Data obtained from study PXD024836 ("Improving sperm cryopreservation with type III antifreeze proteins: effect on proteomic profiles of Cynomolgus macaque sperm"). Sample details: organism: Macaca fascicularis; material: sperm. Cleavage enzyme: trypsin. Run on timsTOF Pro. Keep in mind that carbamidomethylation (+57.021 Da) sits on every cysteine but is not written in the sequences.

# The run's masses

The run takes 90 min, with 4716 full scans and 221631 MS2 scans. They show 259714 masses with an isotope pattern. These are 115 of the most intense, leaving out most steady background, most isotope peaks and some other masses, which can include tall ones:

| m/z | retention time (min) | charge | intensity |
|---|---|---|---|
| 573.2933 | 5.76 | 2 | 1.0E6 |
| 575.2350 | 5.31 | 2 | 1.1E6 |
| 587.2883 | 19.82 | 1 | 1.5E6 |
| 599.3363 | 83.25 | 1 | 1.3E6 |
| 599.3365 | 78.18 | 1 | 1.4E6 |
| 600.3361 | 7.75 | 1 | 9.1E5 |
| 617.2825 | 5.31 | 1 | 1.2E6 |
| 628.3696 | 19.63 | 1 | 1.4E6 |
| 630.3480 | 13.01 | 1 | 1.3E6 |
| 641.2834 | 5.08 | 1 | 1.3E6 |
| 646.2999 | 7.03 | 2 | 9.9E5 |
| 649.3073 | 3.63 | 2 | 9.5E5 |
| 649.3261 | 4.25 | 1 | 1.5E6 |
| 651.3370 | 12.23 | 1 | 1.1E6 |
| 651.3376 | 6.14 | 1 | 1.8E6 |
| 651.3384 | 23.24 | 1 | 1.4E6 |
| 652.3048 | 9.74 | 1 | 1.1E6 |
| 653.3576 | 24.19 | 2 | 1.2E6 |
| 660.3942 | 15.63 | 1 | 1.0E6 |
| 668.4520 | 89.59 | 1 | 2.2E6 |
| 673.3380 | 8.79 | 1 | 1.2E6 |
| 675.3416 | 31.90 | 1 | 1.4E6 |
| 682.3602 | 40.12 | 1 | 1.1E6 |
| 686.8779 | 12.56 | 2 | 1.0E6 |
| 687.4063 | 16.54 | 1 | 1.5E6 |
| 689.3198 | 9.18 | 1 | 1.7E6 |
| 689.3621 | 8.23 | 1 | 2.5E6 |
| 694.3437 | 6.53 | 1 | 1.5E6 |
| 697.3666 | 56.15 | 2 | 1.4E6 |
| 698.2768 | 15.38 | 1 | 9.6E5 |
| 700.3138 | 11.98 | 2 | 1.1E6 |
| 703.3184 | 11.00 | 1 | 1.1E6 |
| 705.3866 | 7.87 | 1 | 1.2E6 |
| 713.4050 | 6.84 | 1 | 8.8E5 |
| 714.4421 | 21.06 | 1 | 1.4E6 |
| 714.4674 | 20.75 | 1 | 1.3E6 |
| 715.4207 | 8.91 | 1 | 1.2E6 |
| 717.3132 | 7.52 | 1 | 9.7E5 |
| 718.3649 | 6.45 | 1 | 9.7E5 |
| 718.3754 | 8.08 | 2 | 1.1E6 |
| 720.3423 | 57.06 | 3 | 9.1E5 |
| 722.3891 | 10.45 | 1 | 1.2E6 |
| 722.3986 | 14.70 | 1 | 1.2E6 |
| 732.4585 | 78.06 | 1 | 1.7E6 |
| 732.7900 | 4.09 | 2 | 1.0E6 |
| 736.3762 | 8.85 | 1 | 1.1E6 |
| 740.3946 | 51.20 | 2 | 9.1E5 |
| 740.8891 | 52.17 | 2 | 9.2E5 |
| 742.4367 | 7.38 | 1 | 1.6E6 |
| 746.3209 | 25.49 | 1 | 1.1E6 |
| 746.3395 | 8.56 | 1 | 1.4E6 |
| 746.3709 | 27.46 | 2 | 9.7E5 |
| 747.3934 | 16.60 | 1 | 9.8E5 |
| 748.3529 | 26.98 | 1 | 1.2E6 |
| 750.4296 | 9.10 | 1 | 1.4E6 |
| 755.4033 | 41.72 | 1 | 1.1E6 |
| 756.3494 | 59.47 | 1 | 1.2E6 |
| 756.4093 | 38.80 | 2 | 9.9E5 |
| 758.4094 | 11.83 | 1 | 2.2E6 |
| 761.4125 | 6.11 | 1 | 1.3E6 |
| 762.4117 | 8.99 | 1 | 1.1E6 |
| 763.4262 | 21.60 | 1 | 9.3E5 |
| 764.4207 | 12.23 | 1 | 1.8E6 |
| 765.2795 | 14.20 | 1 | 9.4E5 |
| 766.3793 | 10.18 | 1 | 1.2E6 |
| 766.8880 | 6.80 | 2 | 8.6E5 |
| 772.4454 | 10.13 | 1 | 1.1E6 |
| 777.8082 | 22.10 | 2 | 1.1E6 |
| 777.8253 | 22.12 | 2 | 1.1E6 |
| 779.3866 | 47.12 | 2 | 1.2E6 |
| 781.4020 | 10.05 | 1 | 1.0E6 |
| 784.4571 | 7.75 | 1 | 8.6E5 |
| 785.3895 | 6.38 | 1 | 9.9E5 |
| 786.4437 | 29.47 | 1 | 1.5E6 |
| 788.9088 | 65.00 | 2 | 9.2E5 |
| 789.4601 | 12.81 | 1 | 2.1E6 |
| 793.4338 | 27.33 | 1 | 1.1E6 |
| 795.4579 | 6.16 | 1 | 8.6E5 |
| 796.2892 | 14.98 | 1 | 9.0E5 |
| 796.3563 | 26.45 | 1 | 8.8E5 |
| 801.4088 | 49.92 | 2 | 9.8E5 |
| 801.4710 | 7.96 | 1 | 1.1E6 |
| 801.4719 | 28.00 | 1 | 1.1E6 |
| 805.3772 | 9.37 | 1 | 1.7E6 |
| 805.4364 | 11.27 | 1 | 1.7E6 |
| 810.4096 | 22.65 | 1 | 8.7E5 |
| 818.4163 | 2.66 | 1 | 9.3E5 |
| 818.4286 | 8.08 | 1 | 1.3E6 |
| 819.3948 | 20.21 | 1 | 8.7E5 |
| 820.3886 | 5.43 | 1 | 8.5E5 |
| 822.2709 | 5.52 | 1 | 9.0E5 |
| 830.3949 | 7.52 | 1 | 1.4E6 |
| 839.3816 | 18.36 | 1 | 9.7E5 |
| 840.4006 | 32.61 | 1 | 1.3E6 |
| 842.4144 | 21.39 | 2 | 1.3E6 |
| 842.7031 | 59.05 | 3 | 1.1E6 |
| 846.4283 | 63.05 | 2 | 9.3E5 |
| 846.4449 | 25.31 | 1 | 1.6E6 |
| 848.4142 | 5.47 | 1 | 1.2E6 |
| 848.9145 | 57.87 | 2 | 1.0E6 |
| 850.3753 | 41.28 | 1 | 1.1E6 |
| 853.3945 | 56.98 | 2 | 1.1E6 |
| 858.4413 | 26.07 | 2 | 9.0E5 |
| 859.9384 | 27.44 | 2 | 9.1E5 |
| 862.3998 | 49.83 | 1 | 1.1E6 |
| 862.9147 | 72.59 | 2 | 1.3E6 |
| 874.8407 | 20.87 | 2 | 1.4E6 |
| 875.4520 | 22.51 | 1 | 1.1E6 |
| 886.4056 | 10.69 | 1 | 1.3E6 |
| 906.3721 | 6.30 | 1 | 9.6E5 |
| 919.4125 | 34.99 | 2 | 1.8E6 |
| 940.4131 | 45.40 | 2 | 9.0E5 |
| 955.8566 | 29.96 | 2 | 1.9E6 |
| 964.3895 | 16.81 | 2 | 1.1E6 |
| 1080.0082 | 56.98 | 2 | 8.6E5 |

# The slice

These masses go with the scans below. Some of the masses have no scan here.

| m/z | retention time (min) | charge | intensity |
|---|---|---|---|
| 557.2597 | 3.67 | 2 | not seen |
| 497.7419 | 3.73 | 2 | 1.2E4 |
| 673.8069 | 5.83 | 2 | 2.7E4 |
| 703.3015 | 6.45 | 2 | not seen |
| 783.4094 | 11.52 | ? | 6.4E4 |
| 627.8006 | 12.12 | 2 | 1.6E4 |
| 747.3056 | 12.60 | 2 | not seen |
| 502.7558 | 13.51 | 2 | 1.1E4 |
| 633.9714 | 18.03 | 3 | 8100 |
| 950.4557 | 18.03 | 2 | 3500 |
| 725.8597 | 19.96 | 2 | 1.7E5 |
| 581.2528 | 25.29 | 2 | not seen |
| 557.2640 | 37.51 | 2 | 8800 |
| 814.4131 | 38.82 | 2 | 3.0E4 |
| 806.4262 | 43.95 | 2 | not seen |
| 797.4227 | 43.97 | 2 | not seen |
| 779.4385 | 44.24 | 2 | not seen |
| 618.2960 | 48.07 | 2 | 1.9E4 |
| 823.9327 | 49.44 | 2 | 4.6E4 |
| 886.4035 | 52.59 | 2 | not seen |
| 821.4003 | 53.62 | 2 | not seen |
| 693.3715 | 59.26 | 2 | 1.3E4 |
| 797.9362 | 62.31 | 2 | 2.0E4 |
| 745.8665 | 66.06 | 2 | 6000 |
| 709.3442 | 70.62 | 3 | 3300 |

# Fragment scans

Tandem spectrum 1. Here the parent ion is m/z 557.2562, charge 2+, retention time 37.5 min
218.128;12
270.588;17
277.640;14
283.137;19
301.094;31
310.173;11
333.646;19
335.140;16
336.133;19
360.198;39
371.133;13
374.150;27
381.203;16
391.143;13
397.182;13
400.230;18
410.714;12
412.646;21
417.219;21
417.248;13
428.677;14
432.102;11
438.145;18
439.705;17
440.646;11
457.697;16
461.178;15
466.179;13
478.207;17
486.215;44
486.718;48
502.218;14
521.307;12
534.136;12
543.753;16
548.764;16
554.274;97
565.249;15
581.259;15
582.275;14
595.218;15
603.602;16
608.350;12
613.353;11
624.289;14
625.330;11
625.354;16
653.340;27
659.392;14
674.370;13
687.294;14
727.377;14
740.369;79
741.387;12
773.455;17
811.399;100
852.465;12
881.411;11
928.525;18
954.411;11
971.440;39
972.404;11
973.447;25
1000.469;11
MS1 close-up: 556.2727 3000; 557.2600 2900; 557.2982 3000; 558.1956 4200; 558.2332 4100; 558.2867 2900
Top candidate: AACASVHGANR
ID confidence: 0.99
Annotated peaks: y5^2+ 277.640, y3 360.198, b4 374.150, y4 417.219, b5 461.178, y9^2+ 486.215, y9^2+ isotope 486.718, y5 554.274, y6 653.340, y7 740.369, y8 811.399, y9-17 954.411, y9 971.440

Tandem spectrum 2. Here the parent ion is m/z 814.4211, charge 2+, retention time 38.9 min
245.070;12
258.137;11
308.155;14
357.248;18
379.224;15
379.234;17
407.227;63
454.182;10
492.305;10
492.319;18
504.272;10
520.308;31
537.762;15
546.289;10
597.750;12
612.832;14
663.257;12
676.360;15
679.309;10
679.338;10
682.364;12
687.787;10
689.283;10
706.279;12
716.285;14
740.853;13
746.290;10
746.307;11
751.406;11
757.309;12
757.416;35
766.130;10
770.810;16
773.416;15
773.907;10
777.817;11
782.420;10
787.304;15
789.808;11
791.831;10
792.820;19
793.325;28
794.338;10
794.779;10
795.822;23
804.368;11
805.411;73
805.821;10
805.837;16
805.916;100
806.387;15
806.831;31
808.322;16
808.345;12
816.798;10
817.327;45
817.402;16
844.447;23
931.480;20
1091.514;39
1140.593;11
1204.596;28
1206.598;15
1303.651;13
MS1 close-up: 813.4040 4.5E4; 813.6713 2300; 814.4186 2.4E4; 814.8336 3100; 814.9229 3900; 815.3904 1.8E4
Top candidate: QPVVICSSPGVM(ox)LPK
ID confidence: 0.99
Annotated peaks: b3-17 308.155, y3 357.248, y7^2+ 379.224, b4-17 407.227, y4 504.272, b5-17 520.308, y10-17^2+ 537.762, y7 757.416, precursor-64^2+ 782.420, precursor-18^2+ 805.411, precursor-17^2+ 805.916, y8 844.447, y9 931.480, y10 1091.514, y11-64 1140.593, y11 1204.596, y12 1303.651

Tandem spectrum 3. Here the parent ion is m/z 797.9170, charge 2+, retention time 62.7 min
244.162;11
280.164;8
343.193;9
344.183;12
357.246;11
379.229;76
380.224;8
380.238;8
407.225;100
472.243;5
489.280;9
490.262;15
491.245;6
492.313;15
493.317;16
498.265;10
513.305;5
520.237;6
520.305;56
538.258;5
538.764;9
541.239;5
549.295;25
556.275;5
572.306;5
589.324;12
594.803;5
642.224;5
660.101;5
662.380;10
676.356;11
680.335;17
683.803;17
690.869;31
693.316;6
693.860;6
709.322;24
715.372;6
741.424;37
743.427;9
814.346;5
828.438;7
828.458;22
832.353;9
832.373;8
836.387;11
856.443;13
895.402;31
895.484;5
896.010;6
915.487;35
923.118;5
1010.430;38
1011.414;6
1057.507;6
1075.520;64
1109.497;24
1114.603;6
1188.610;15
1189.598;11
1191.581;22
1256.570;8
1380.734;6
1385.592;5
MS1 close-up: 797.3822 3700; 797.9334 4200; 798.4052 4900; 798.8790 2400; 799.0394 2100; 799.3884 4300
Top candidate: (pyro)-QPVVICSSPGVMLPK
ID confidence: 0.99
Annotated peaks: y2 244.162, a3 280.164, y3 357.246, a4 379.229, b4 407.225, a5 492.313, int(PGVML) 498.265, b5 520.305, y10^2+ 538.258, y11^2+ 594.803, b6 680.335, y7 741.424, y8 828.458, b8-18 836.387, y9 915.487, y10-18 1057.507, y10 1075.520, y11 1188.610

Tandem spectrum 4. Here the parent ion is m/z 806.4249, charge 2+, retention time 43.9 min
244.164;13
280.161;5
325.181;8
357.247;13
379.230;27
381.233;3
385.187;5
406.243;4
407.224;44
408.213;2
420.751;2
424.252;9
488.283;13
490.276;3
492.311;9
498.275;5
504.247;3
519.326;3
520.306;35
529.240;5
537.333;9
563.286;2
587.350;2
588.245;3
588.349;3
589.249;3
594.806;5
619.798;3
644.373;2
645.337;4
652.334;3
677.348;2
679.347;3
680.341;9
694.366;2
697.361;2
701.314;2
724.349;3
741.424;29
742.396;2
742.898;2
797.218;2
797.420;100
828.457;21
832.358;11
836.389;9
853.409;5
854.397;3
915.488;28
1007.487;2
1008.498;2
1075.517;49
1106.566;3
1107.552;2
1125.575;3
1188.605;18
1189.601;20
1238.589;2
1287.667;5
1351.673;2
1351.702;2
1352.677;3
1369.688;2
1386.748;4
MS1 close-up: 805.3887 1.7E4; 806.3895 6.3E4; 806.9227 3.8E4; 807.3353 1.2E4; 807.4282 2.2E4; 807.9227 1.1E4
Compared with scan 2, the neutral mass is about 15.99 Da lighter. Shared peaks include scan 2's y3. Shifted by that mass: that scan's y4 to 488.283, y7 to 741.424, y8 to 828.457, y9 to 915.488, y10 to 1075.517.
Top candidate: QPVVICSSPGVMLPK
ID confidence: 0.99
Annotated peaks: y2 244.164, b3 325.181, y3 357.247, int(PGVM) 385.187, b4-18 406.243, b4-17 407.224, b4 424.252, y4 488.283, b5-18 519.326, b5-17 520.306, b5 537.333, y5 587.350, y11^2+ 594.806, y6 644.373, b6-18 679.347, b6-17 680.341, b6 697.361, y7 741.424, y14^2+ 742.396, y14^2+ isotope 742.898, precursor-18^2+ 797.420, y8 828.457, b8-18 853.409, b8-17 854.397, y9 915.488, b10-18 1007.487, b10-18 isotope 1008.498, y10 1075.517, b11-18 1106.566, b11-17 1107.552, y11 1188.605, y11 isotope 1189.601, b12-17 1238.589, y12 1287.667, b13-17 1351.673, b13-17 isotope 1352.677, y13-17 1369.688, y13 1386.748

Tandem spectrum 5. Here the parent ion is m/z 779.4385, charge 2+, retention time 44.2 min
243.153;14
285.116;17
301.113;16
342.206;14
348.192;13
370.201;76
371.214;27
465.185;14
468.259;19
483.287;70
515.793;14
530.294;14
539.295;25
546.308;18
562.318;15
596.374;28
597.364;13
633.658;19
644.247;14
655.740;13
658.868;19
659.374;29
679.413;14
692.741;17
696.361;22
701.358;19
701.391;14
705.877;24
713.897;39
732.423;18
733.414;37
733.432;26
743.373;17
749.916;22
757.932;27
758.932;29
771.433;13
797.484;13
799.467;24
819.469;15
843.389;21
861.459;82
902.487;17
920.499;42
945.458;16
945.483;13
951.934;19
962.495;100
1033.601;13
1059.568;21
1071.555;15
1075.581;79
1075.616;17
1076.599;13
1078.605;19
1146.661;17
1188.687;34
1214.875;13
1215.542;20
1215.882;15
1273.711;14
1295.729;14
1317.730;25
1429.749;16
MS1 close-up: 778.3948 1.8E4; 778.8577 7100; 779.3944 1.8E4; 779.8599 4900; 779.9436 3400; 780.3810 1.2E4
Top candidate: IQQILTESLK(carb)DVK
ID confidence: 0.50
Lower-ranked matches: IQQILTESLKDVK(carb), probability 0.35
Annotated peaks for the first candidate: b4 483.287, b5 596.374, y11^2+ 658.868, y11^2+ isotope 659.374, b6-18 679.413, y12-18^2+ 713.897, y6 732.423, y7 861.459, y8-17 945.483, y9 1075.616, y10 1188.687

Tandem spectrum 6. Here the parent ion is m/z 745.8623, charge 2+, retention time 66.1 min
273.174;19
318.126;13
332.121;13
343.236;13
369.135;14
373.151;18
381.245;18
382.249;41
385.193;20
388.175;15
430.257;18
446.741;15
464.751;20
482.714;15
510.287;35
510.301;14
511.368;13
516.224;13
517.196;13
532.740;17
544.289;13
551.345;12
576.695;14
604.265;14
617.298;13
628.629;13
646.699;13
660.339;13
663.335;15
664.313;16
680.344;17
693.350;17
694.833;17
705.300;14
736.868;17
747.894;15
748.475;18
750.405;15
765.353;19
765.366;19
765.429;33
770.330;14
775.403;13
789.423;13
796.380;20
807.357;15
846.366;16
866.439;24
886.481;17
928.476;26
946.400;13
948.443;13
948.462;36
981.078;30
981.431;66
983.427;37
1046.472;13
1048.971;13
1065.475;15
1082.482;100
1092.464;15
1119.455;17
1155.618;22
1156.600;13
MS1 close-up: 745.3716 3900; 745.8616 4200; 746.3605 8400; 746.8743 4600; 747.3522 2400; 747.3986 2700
Top candidate: (pyro)-QLAITDTSFQMPR
ID confidence: 0.90
Annotated peaks: y8-17^2+ 482.714, b5 510.287, y9-18^2+ 532.740, precursor-18^2+ 736.868, y6 765.366, b8-17 796.380, y8 981.431, y9-17 1065.475, y9 1082.482

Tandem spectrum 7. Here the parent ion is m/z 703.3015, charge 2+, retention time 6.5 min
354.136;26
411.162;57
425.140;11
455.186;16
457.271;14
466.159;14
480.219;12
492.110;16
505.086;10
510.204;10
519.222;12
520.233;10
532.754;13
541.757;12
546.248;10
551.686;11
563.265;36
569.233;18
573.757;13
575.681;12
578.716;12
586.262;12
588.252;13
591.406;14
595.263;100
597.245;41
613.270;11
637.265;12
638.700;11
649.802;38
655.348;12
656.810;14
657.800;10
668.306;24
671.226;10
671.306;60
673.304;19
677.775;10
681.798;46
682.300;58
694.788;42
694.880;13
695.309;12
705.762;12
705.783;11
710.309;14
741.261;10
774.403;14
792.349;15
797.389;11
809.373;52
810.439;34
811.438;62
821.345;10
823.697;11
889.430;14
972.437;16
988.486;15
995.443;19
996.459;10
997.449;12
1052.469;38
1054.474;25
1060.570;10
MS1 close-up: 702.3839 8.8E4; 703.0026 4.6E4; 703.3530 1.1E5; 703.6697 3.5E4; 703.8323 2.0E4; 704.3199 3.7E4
Top candidate: SEHGWVM(ox)CGK(carb)R
ID confidence: 0.90
Annotated peaks: b3 354.136, b4 411.162, int(EHGW) 510.204, y4-17 546.248, y4 563.265, y9^2+ 595.263, b5 597.245, precursor-64^2+ 671.306, precursor-17^2+ 694.788, y5 710.309, y6-17 792.349, y6 809.373, y7 995.443, y8 1052.469

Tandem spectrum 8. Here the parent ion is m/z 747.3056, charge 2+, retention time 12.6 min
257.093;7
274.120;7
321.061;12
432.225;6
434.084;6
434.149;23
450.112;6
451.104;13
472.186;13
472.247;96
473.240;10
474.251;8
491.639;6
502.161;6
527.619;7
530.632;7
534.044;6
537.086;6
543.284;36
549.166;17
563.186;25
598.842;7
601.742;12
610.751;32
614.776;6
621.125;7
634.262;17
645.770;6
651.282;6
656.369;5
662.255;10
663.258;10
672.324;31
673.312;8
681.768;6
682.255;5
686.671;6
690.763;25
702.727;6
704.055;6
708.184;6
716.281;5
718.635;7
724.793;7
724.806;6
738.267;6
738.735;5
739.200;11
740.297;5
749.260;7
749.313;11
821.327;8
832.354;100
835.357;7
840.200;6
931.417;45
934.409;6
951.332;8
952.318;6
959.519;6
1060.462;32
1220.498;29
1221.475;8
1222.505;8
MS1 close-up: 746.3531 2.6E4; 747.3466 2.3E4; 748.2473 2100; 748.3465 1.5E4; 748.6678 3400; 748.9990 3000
Top candidate: LCCEVCEAPAER
ID confidence: 0.99
Annotated peaks: b2 274.120, b3 434.149, y4 472.247, y5 543.284, b4 563.186, y10-18^2+ 601.742, y10^2+ 610.751, a5 634.262, b5 662.255, y6 672.324, y11-17^2+ 682.255, y11^2+ 690.763, y7 832.354, y8 931.417, b7 951.332, y9 1060.462, y10 1220.498

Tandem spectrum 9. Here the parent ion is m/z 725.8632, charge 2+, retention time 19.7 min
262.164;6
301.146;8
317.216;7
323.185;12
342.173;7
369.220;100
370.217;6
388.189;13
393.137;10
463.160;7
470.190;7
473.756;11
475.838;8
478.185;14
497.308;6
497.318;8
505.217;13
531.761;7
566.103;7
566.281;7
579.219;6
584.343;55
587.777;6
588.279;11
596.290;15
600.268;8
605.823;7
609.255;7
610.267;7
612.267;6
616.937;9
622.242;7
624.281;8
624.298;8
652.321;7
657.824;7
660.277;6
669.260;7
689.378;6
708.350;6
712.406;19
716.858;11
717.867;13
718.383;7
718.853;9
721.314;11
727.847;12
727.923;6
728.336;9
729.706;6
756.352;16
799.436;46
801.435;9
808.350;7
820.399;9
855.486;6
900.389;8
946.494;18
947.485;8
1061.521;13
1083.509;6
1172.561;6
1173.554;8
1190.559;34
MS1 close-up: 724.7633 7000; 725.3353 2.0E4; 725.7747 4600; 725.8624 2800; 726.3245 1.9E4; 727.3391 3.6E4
Top candidate: FIEDFSQSKPPR
ID confidence: 0.99
Annotated peaks: y3 369.220, y8^2+ 473.756, int(DFSQ) 478.185, y4 497.318, b4 505.217, y5 584.343, y11^2+ 652.321, y6 712.406, precursor-18^2+ 716.858, b6-18 721.314, y7 799.436, y8 946.494, y9 1061.521, y10-18 1172.561, y10-17 1173.554, y10 1190.559

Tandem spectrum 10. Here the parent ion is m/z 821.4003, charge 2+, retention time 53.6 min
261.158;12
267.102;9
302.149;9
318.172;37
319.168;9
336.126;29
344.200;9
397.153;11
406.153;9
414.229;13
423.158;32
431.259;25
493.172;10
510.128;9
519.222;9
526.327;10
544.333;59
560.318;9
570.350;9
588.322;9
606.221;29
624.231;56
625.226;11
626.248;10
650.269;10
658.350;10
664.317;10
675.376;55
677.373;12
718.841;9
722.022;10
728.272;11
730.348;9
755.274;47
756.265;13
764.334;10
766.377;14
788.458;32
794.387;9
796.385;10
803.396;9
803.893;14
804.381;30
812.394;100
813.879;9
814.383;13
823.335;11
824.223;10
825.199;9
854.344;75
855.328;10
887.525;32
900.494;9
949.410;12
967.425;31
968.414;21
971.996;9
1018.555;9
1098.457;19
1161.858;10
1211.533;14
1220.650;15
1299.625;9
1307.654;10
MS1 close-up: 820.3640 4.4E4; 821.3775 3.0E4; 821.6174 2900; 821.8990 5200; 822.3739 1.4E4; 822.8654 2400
Top candidate: (pyro)-QHSSSNMVIMLIGNK
ID confidence: 0.99
Annotated peaks: y2 261.158, y3 318.172, b3 336.126, y4-17 414.229, b4 423.158, y4 431.259, b5-17 493.172, y5 544.333, b6-18 606.221, b6 624.231, y6-17 658.350, y6 675.376, b7 755.274, y7 788.458, precursor-18^2+ 812.394, b8 854.344, y8 887.525, b9-18 949.410, b9 967.425, y9 1018.555, b10 1098.457, b11 1211.533

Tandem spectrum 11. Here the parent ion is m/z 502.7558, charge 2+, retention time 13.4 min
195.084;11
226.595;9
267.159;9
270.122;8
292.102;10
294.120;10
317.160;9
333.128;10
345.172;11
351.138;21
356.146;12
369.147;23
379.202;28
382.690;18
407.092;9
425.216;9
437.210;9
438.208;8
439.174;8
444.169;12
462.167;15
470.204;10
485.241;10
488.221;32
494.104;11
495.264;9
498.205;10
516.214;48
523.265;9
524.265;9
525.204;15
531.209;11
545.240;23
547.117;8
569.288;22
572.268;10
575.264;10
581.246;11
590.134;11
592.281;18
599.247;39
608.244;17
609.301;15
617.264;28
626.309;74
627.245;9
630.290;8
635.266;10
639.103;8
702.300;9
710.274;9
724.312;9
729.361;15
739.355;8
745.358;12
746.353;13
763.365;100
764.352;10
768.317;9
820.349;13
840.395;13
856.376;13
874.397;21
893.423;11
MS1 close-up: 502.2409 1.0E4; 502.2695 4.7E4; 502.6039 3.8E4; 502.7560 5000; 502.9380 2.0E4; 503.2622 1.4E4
Top candidate: LQHGSSFTK
ID confidence: 0.99
Annotated peaks: int(HGSS) 369.147, b3 379.202, y8-18^2+ 437.210, a5 495.264, b5 523.265, y5 569.288, b6-18 592.281, y6 626.309, b7-18 739.355, y7-18 745.358, y7-17 746.353, y7 763.365, b8-18 840.395, y8-17 874.397

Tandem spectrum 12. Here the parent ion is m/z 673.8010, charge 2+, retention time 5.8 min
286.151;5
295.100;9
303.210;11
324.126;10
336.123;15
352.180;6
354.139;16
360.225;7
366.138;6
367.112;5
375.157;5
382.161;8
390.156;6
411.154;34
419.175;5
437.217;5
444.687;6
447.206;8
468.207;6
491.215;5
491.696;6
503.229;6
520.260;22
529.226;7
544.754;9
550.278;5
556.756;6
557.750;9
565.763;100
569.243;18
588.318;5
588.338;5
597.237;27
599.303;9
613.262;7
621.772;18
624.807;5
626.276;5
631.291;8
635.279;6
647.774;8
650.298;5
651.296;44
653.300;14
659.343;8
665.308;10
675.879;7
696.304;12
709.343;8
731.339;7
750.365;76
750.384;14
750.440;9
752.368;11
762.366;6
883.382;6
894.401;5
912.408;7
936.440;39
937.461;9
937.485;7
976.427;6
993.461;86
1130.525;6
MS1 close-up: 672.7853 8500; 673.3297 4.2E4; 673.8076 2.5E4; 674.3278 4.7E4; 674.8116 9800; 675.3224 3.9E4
Compared with scan 7, the neutral mass is about 59.00 Da lighter. The peaks in common include scan 7's b3, b4 and b5. Shifted by that mass, divided by the ion's charge: scan 7's y5 to 651.296, y6 to 750.365, y7 to 936.440, y8 to 993.461, y9^2+ to 565.763.
Top candidate: SEHGWVMCGKR
ID confidence: 0.99
Annotated peaks: int(WV) 286.151, y2 303.210, int(EHG) 324.126, b3-18 336.123, b3 354.139, y3 360.225, b4 411.154, y4-17 503.229, y4 520.260, y9^2+ 565.763, a5 569.243, b5 597.237, y10-17^2+ 621.772, y5 651.296, b6 696.304, y6 750.365, y7 936.440, y8-17 976.427, y8 993.461, y9 1130.525

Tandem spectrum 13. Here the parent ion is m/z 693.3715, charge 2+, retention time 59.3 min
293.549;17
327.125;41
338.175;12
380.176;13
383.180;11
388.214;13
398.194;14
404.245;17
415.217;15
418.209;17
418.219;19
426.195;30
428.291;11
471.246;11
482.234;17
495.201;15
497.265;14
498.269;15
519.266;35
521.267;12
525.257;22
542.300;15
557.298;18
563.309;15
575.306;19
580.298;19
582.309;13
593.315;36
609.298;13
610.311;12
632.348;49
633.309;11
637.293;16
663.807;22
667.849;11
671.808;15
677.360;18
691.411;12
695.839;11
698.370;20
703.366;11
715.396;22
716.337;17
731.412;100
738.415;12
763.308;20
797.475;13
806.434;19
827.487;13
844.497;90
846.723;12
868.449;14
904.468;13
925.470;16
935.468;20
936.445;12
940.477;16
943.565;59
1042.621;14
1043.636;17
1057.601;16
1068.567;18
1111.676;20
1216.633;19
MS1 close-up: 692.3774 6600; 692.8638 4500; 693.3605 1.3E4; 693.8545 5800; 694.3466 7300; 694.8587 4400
Top candidate: SLHLEDLFIGNK
ID confidence: 0.65
Lower-ranked matches: another sequence or form, probability 0.35
Annotated peaks: b10^2+ 563.309, b5 580.298, y10^2+ 593.315, y6 691.411, y7 806.434, y8 935.468, b9 1068.567

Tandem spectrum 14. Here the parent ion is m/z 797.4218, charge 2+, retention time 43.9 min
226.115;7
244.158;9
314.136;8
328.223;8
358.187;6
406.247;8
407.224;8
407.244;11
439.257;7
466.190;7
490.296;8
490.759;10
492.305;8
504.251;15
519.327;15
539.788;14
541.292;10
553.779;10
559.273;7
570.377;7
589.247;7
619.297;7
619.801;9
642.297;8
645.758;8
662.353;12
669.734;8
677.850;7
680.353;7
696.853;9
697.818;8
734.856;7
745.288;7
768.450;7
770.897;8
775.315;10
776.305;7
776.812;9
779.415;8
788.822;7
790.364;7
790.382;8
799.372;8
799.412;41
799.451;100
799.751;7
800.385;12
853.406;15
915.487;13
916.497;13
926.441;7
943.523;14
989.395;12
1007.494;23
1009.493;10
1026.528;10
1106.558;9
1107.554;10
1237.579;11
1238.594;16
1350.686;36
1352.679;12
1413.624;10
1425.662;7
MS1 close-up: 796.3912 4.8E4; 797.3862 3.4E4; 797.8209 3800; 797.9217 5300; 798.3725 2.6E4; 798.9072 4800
Top candidate: no reliable match

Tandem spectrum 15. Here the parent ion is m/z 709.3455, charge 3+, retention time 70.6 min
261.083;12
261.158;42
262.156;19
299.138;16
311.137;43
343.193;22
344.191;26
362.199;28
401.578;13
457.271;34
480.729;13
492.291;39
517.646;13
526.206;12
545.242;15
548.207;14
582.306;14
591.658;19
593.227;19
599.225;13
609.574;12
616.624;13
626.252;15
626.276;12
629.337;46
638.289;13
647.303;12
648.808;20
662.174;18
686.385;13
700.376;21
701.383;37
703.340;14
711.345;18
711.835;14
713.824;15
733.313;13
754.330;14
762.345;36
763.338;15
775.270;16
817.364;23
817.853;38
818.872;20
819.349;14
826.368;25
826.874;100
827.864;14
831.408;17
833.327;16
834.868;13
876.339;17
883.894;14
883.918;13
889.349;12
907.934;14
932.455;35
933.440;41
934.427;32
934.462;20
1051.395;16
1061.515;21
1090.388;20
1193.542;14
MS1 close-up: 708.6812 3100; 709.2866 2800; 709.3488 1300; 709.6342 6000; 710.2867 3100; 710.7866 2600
Top candidate: FLTLQTETMETMAHGLFR
ID confidence: 0.90
Annotated peaks: b2 261.158, int(TLQ) 343.193, b3-18 344.191, b3 362.199, b4-18 457.271, y4 492.291, y5 629.337, y11-18^2+ 638.289, y11^2+ 647.303, b6-18 686.385, y6 700.376, precursor-18^3+ 703.340, y12^2+ 711.835, y13^2+ 762.345, y14-18^2+ 817.364, y14-17^2+ 817.853, y14^2+ 826.368, y8 932.455, y16^2+ 933.440, y9 1061.515

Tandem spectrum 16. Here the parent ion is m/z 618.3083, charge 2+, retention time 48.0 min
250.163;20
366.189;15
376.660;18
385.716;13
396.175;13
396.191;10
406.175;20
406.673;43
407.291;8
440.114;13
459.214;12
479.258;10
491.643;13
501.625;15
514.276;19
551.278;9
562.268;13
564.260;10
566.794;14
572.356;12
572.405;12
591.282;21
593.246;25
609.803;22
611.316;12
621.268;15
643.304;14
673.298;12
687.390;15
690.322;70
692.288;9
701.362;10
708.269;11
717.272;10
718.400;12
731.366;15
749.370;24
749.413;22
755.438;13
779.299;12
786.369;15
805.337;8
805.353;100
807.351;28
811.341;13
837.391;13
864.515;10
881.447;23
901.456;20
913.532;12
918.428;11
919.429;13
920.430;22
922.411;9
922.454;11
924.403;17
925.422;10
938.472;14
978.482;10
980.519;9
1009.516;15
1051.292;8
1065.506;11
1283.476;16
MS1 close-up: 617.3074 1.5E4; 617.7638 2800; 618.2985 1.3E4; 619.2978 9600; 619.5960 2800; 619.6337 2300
Top candidate: GLFLDGASWNR
ID confidence: 0.99
Annotated peaks: y4 562.268, precursor-17^2+ 609.803, y6-17 673.298, y6 690.322, y7 805.353, y8 918.428, y9 1065.506

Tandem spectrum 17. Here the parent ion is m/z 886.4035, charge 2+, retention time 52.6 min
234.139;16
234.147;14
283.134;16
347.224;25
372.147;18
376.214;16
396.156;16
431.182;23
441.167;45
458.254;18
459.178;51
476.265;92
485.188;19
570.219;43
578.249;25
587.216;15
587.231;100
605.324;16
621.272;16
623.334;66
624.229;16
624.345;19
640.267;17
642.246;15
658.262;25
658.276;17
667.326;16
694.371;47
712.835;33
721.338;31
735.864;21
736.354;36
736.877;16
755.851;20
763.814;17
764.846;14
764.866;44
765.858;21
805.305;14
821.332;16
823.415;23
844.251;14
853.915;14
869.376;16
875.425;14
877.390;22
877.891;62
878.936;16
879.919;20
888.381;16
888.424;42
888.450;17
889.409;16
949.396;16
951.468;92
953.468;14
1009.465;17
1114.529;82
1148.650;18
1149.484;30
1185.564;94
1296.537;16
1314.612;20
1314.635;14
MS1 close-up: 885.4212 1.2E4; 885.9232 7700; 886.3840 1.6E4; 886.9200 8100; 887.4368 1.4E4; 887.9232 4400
Top candidate: DQSQQAYQEAFEISK
ID confidence: 0.99
Annotated peaks: y2 234.147, y3 347.224, a4 431.182, b4-18 441.167, y4-18 458.254, b4 459.178, y4 476.265, b5-17 570.219, b5 587.231, y5-18 605.324, y5 623.334, b6-18 640.267, b6 658.276, y6 694.371, y12-17^2+ 712.835, y12^2+ 721.338, y13-18^2+ 755.851, y13^2+ 764.866, b7 821.332, y7 823.415, precursor-18^2+ 877.390, precursor-17^2+ 877.891, b8 949.396, y8 951.468, y9 1114.529, b10 1149.484, y10 1185.564, b11 1296.537

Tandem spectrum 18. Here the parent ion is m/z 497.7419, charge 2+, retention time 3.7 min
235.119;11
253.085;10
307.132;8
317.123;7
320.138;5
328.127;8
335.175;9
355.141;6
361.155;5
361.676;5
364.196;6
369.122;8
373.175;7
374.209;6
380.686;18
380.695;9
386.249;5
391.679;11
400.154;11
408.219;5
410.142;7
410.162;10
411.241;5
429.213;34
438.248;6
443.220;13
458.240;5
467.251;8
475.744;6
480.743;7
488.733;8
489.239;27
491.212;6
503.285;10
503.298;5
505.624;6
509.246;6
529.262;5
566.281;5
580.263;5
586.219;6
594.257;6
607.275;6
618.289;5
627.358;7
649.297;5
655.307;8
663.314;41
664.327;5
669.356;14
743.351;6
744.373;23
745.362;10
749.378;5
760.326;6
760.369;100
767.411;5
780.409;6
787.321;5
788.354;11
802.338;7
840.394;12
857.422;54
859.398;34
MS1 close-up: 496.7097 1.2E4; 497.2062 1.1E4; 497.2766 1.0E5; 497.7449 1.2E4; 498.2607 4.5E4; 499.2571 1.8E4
Top candidate: HPPCLSQR
ID confidence: 0.95
Annotated peaks: b2 235.119, int(PPC) 355.141, y3-17 373.175, y6^2+ 380.695, y7^2+ 429.213, precursor-18^2+ 488.733, precursor-17^2+ 489.239, y4 503.298, y5 663.314, y6-17 743.351, y6 760.369, y7-17 840.394, y7 857.422

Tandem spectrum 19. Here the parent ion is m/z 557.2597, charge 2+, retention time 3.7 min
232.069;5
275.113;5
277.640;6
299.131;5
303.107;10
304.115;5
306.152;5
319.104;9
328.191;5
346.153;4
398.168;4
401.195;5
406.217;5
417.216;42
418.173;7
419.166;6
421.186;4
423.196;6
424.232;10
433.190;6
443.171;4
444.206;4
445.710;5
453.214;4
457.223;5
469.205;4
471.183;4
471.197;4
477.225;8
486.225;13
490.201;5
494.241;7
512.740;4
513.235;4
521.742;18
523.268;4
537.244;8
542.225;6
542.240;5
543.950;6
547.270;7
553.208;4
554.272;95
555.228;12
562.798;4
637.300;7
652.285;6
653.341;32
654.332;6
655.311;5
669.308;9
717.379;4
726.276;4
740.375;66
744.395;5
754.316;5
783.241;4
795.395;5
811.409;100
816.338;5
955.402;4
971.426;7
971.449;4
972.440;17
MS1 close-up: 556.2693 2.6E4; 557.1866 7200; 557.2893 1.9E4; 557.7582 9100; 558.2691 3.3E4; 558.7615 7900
Same precursor as scan 1, but 34 min earlier. Recurring here: that scan's y4, y5, y5^2+, y6, y7, y8, y9 and y9^2+.
Top candidate: AACASVHGANR
ID confidence: 0.99
Annotated peaks: a3 275.113, y5^2+ 277.640, b3 303.107, int(CAS) 319.104, y4 417.216, int(CASV) 418.173, b5-18 443.171, y9-18^2+ 477.225, y9^2+ 486.225, y10-18^2+ 512.740, y10-17^2+ 513.235, y10^2+ 521.742, y5-17 537.244, b6-18 542.240, y5 554.272, y6 653.341, y7 740.375, b8 754.316, y8 811.409, y9 971.449

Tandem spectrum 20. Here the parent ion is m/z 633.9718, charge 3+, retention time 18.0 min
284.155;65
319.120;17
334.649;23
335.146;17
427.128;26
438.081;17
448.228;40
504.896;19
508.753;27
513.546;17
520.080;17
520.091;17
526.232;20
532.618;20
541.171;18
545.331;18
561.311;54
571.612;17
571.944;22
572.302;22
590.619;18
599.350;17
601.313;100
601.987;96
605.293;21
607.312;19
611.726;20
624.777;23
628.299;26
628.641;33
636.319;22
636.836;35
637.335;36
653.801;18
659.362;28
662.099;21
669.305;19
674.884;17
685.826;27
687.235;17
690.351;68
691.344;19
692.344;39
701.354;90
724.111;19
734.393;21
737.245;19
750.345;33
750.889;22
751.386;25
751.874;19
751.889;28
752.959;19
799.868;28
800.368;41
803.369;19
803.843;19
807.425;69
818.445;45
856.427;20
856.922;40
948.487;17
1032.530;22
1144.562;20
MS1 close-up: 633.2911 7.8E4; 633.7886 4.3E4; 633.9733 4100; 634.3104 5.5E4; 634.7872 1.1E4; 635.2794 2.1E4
Top candidate: STLVEKQS(ph)EKELLCR
ID confidence: 0.98
Annotated peaks: b3-18 284.155, y2 335.146, y3 448.228, y8-98^2+ 508.753, y4 561.311, precursor-98^3+ 601.313, precursor-17^3+ 628.299, y10-98^2+ 636.836, y10-98^2+ isotope 637.335, y10^2+ 685.826, y5 690.351, y11-98^2+ 701.354, b13-98^2+ 734.393, y11^2+ 750.345, y12-98^2+ 750.889, y12-98^2+ isotope 751.386, y12-98^2+ 2nd isotope 751.889, y12^2+ 799.868, y12^2+ isotope 800.368, y13-98^2+ 807.425, y6 818.445, y9-98 1144.562

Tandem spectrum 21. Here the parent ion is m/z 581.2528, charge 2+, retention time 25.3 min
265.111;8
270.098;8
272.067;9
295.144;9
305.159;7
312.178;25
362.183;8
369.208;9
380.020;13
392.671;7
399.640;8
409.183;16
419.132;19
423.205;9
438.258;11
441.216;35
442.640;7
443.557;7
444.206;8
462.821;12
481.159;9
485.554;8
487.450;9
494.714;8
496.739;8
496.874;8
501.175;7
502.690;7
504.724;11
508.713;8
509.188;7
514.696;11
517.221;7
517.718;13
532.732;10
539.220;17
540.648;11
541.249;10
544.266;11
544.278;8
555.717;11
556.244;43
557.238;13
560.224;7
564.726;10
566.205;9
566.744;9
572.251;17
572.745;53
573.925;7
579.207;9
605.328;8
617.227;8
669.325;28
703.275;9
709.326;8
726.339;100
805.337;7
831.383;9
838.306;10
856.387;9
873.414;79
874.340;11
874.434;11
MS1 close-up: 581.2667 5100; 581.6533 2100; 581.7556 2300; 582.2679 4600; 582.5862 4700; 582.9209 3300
Top candidate: QCFGLDEHR
ID confidence: 0.99
Annotated peaks: b2-17 272.067, y2-17 295.144, y2 312.178, b3-17 419.132, y3-18 423.205, y3 441.216, y8-17^2+ 508.713, y8^2+ 517.221, y4-17 539.220, y4 556.244, precursor-18^2+ 572.251, precursor-17^2+ 572.745, y5 669.325, b6-18 703.275, y6-17 709.326, y6 726.339, y7-17 856.387, y7 873.414

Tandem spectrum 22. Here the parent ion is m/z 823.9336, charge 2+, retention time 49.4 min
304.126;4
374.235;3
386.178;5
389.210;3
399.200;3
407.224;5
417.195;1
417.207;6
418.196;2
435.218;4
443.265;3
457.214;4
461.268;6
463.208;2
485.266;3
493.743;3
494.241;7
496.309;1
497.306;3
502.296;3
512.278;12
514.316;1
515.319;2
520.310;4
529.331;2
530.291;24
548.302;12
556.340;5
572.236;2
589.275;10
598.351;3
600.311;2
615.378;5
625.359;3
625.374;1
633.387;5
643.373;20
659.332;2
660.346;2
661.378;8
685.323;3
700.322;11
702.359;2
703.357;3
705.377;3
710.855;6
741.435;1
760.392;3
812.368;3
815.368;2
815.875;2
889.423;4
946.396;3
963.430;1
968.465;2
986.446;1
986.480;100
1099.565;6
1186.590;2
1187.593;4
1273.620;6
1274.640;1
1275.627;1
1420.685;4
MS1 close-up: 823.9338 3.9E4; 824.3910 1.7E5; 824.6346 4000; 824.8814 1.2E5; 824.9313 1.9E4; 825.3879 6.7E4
Top candidate: LIFSSIPETQIQDR
ID confidence: 0.99
Annotated peaks: b3 374.235, y3 418.196, int(IFSS) 435.218, b4-18 443.265, b4 461.268, y8^2+ 493.743, a5 520.310, b5-18 530.291, b5 548.302, a6 633.387, b6-18 643.373, y5 659.332, b6 661.378, y12^2+ 710.855, y6 760.392, y7 889.423, y8-18 968.465, y8 986.480, y9 1099.565, y10 1186.590, y11 1273.620, y12 1420.685

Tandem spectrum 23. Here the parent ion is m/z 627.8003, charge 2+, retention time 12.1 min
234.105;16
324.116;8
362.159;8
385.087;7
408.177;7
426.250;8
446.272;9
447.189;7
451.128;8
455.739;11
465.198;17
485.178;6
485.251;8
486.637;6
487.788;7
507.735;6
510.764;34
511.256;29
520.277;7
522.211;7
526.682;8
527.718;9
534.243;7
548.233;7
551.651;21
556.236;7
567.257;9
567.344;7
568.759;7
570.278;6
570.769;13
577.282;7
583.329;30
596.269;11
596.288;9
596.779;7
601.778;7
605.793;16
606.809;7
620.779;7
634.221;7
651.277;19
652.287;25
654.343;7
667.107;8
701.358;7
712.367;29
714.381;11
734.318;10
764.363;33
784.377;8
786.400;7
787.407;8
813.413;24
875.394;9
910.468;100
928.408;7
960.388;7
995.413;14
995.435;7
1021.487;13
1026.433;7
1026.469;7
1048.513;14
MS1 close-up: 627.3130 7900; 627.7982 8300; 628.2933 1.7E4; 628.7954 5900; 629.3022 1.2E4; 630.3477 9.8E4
Top candidate: TDQPTEHWIK
ID confidence: 0.99
Annotated peaks: y3 446.272, y7^2+ 455.739, y8-18^2+ 510.764, y8-17^2+ 511.256, y9^2+ 577.282, y4 583.329, y5 712.367, int(PTEHWI) 764.363, y6 813.413, y7 910.468, b8 995.413

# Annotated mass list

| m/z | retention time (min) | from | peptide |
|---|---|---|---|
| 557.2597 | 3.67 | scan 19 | AACASVHGANR |
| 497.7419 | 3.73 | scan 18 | HPPCLSQR |
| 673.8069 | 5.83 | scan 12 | SEHGWVMCGKR |
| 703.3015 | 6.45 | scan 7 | SEHGWVM(ox)CGK(carb)R |
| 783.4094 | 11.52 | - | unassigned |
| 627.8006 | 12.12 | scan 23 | TDQPTEHWIK |
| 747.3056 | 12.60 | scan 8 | LCCEVCEAPAER |
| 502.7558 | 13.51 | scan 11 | LQHGSSFTK |
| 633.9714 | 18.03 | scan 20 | STLVEKQS(ph)EKELLCR |
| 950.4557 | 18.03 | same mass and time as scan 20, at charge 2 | STLVEKQS(ph)EKELLCR |
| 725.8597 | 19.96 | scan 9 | FIEDFSQSKPPR |
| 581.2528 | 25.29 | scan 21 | QCFGLDEHR |
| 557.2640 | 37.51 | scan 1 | AACASVHGANR |
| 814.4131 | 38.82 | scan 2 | QPVVICSSPGVM(ox)LPK |
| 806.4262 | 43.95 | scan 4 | QPVVICSSPGVMLPK |
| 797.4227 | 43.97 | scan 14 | unassigned |
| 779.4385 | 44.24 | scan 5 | IQQILTESLK(carb)DVK (site uncertain) |
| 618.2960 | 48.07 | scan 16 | GLFLDGASWNR |
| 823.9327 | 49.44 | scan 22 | LIFSSIPETQIQDR |
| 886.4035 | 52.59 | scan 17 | DQSQQAYQEAFEISK |
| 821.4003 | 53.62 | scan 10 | (pyro)-QHSSSNMVIMLIGNK |
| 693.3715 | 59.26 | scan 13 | SLHLEDLFIGNK (uncertain) |
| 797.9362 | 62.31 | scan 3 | (pyro)-QPVVICSSPGVMLPK |
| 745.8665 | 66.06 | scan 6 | (pyro)-QLAITDTSFQMPR |
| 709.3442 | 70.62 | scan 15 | FLTLQTETMETMAHGLFR |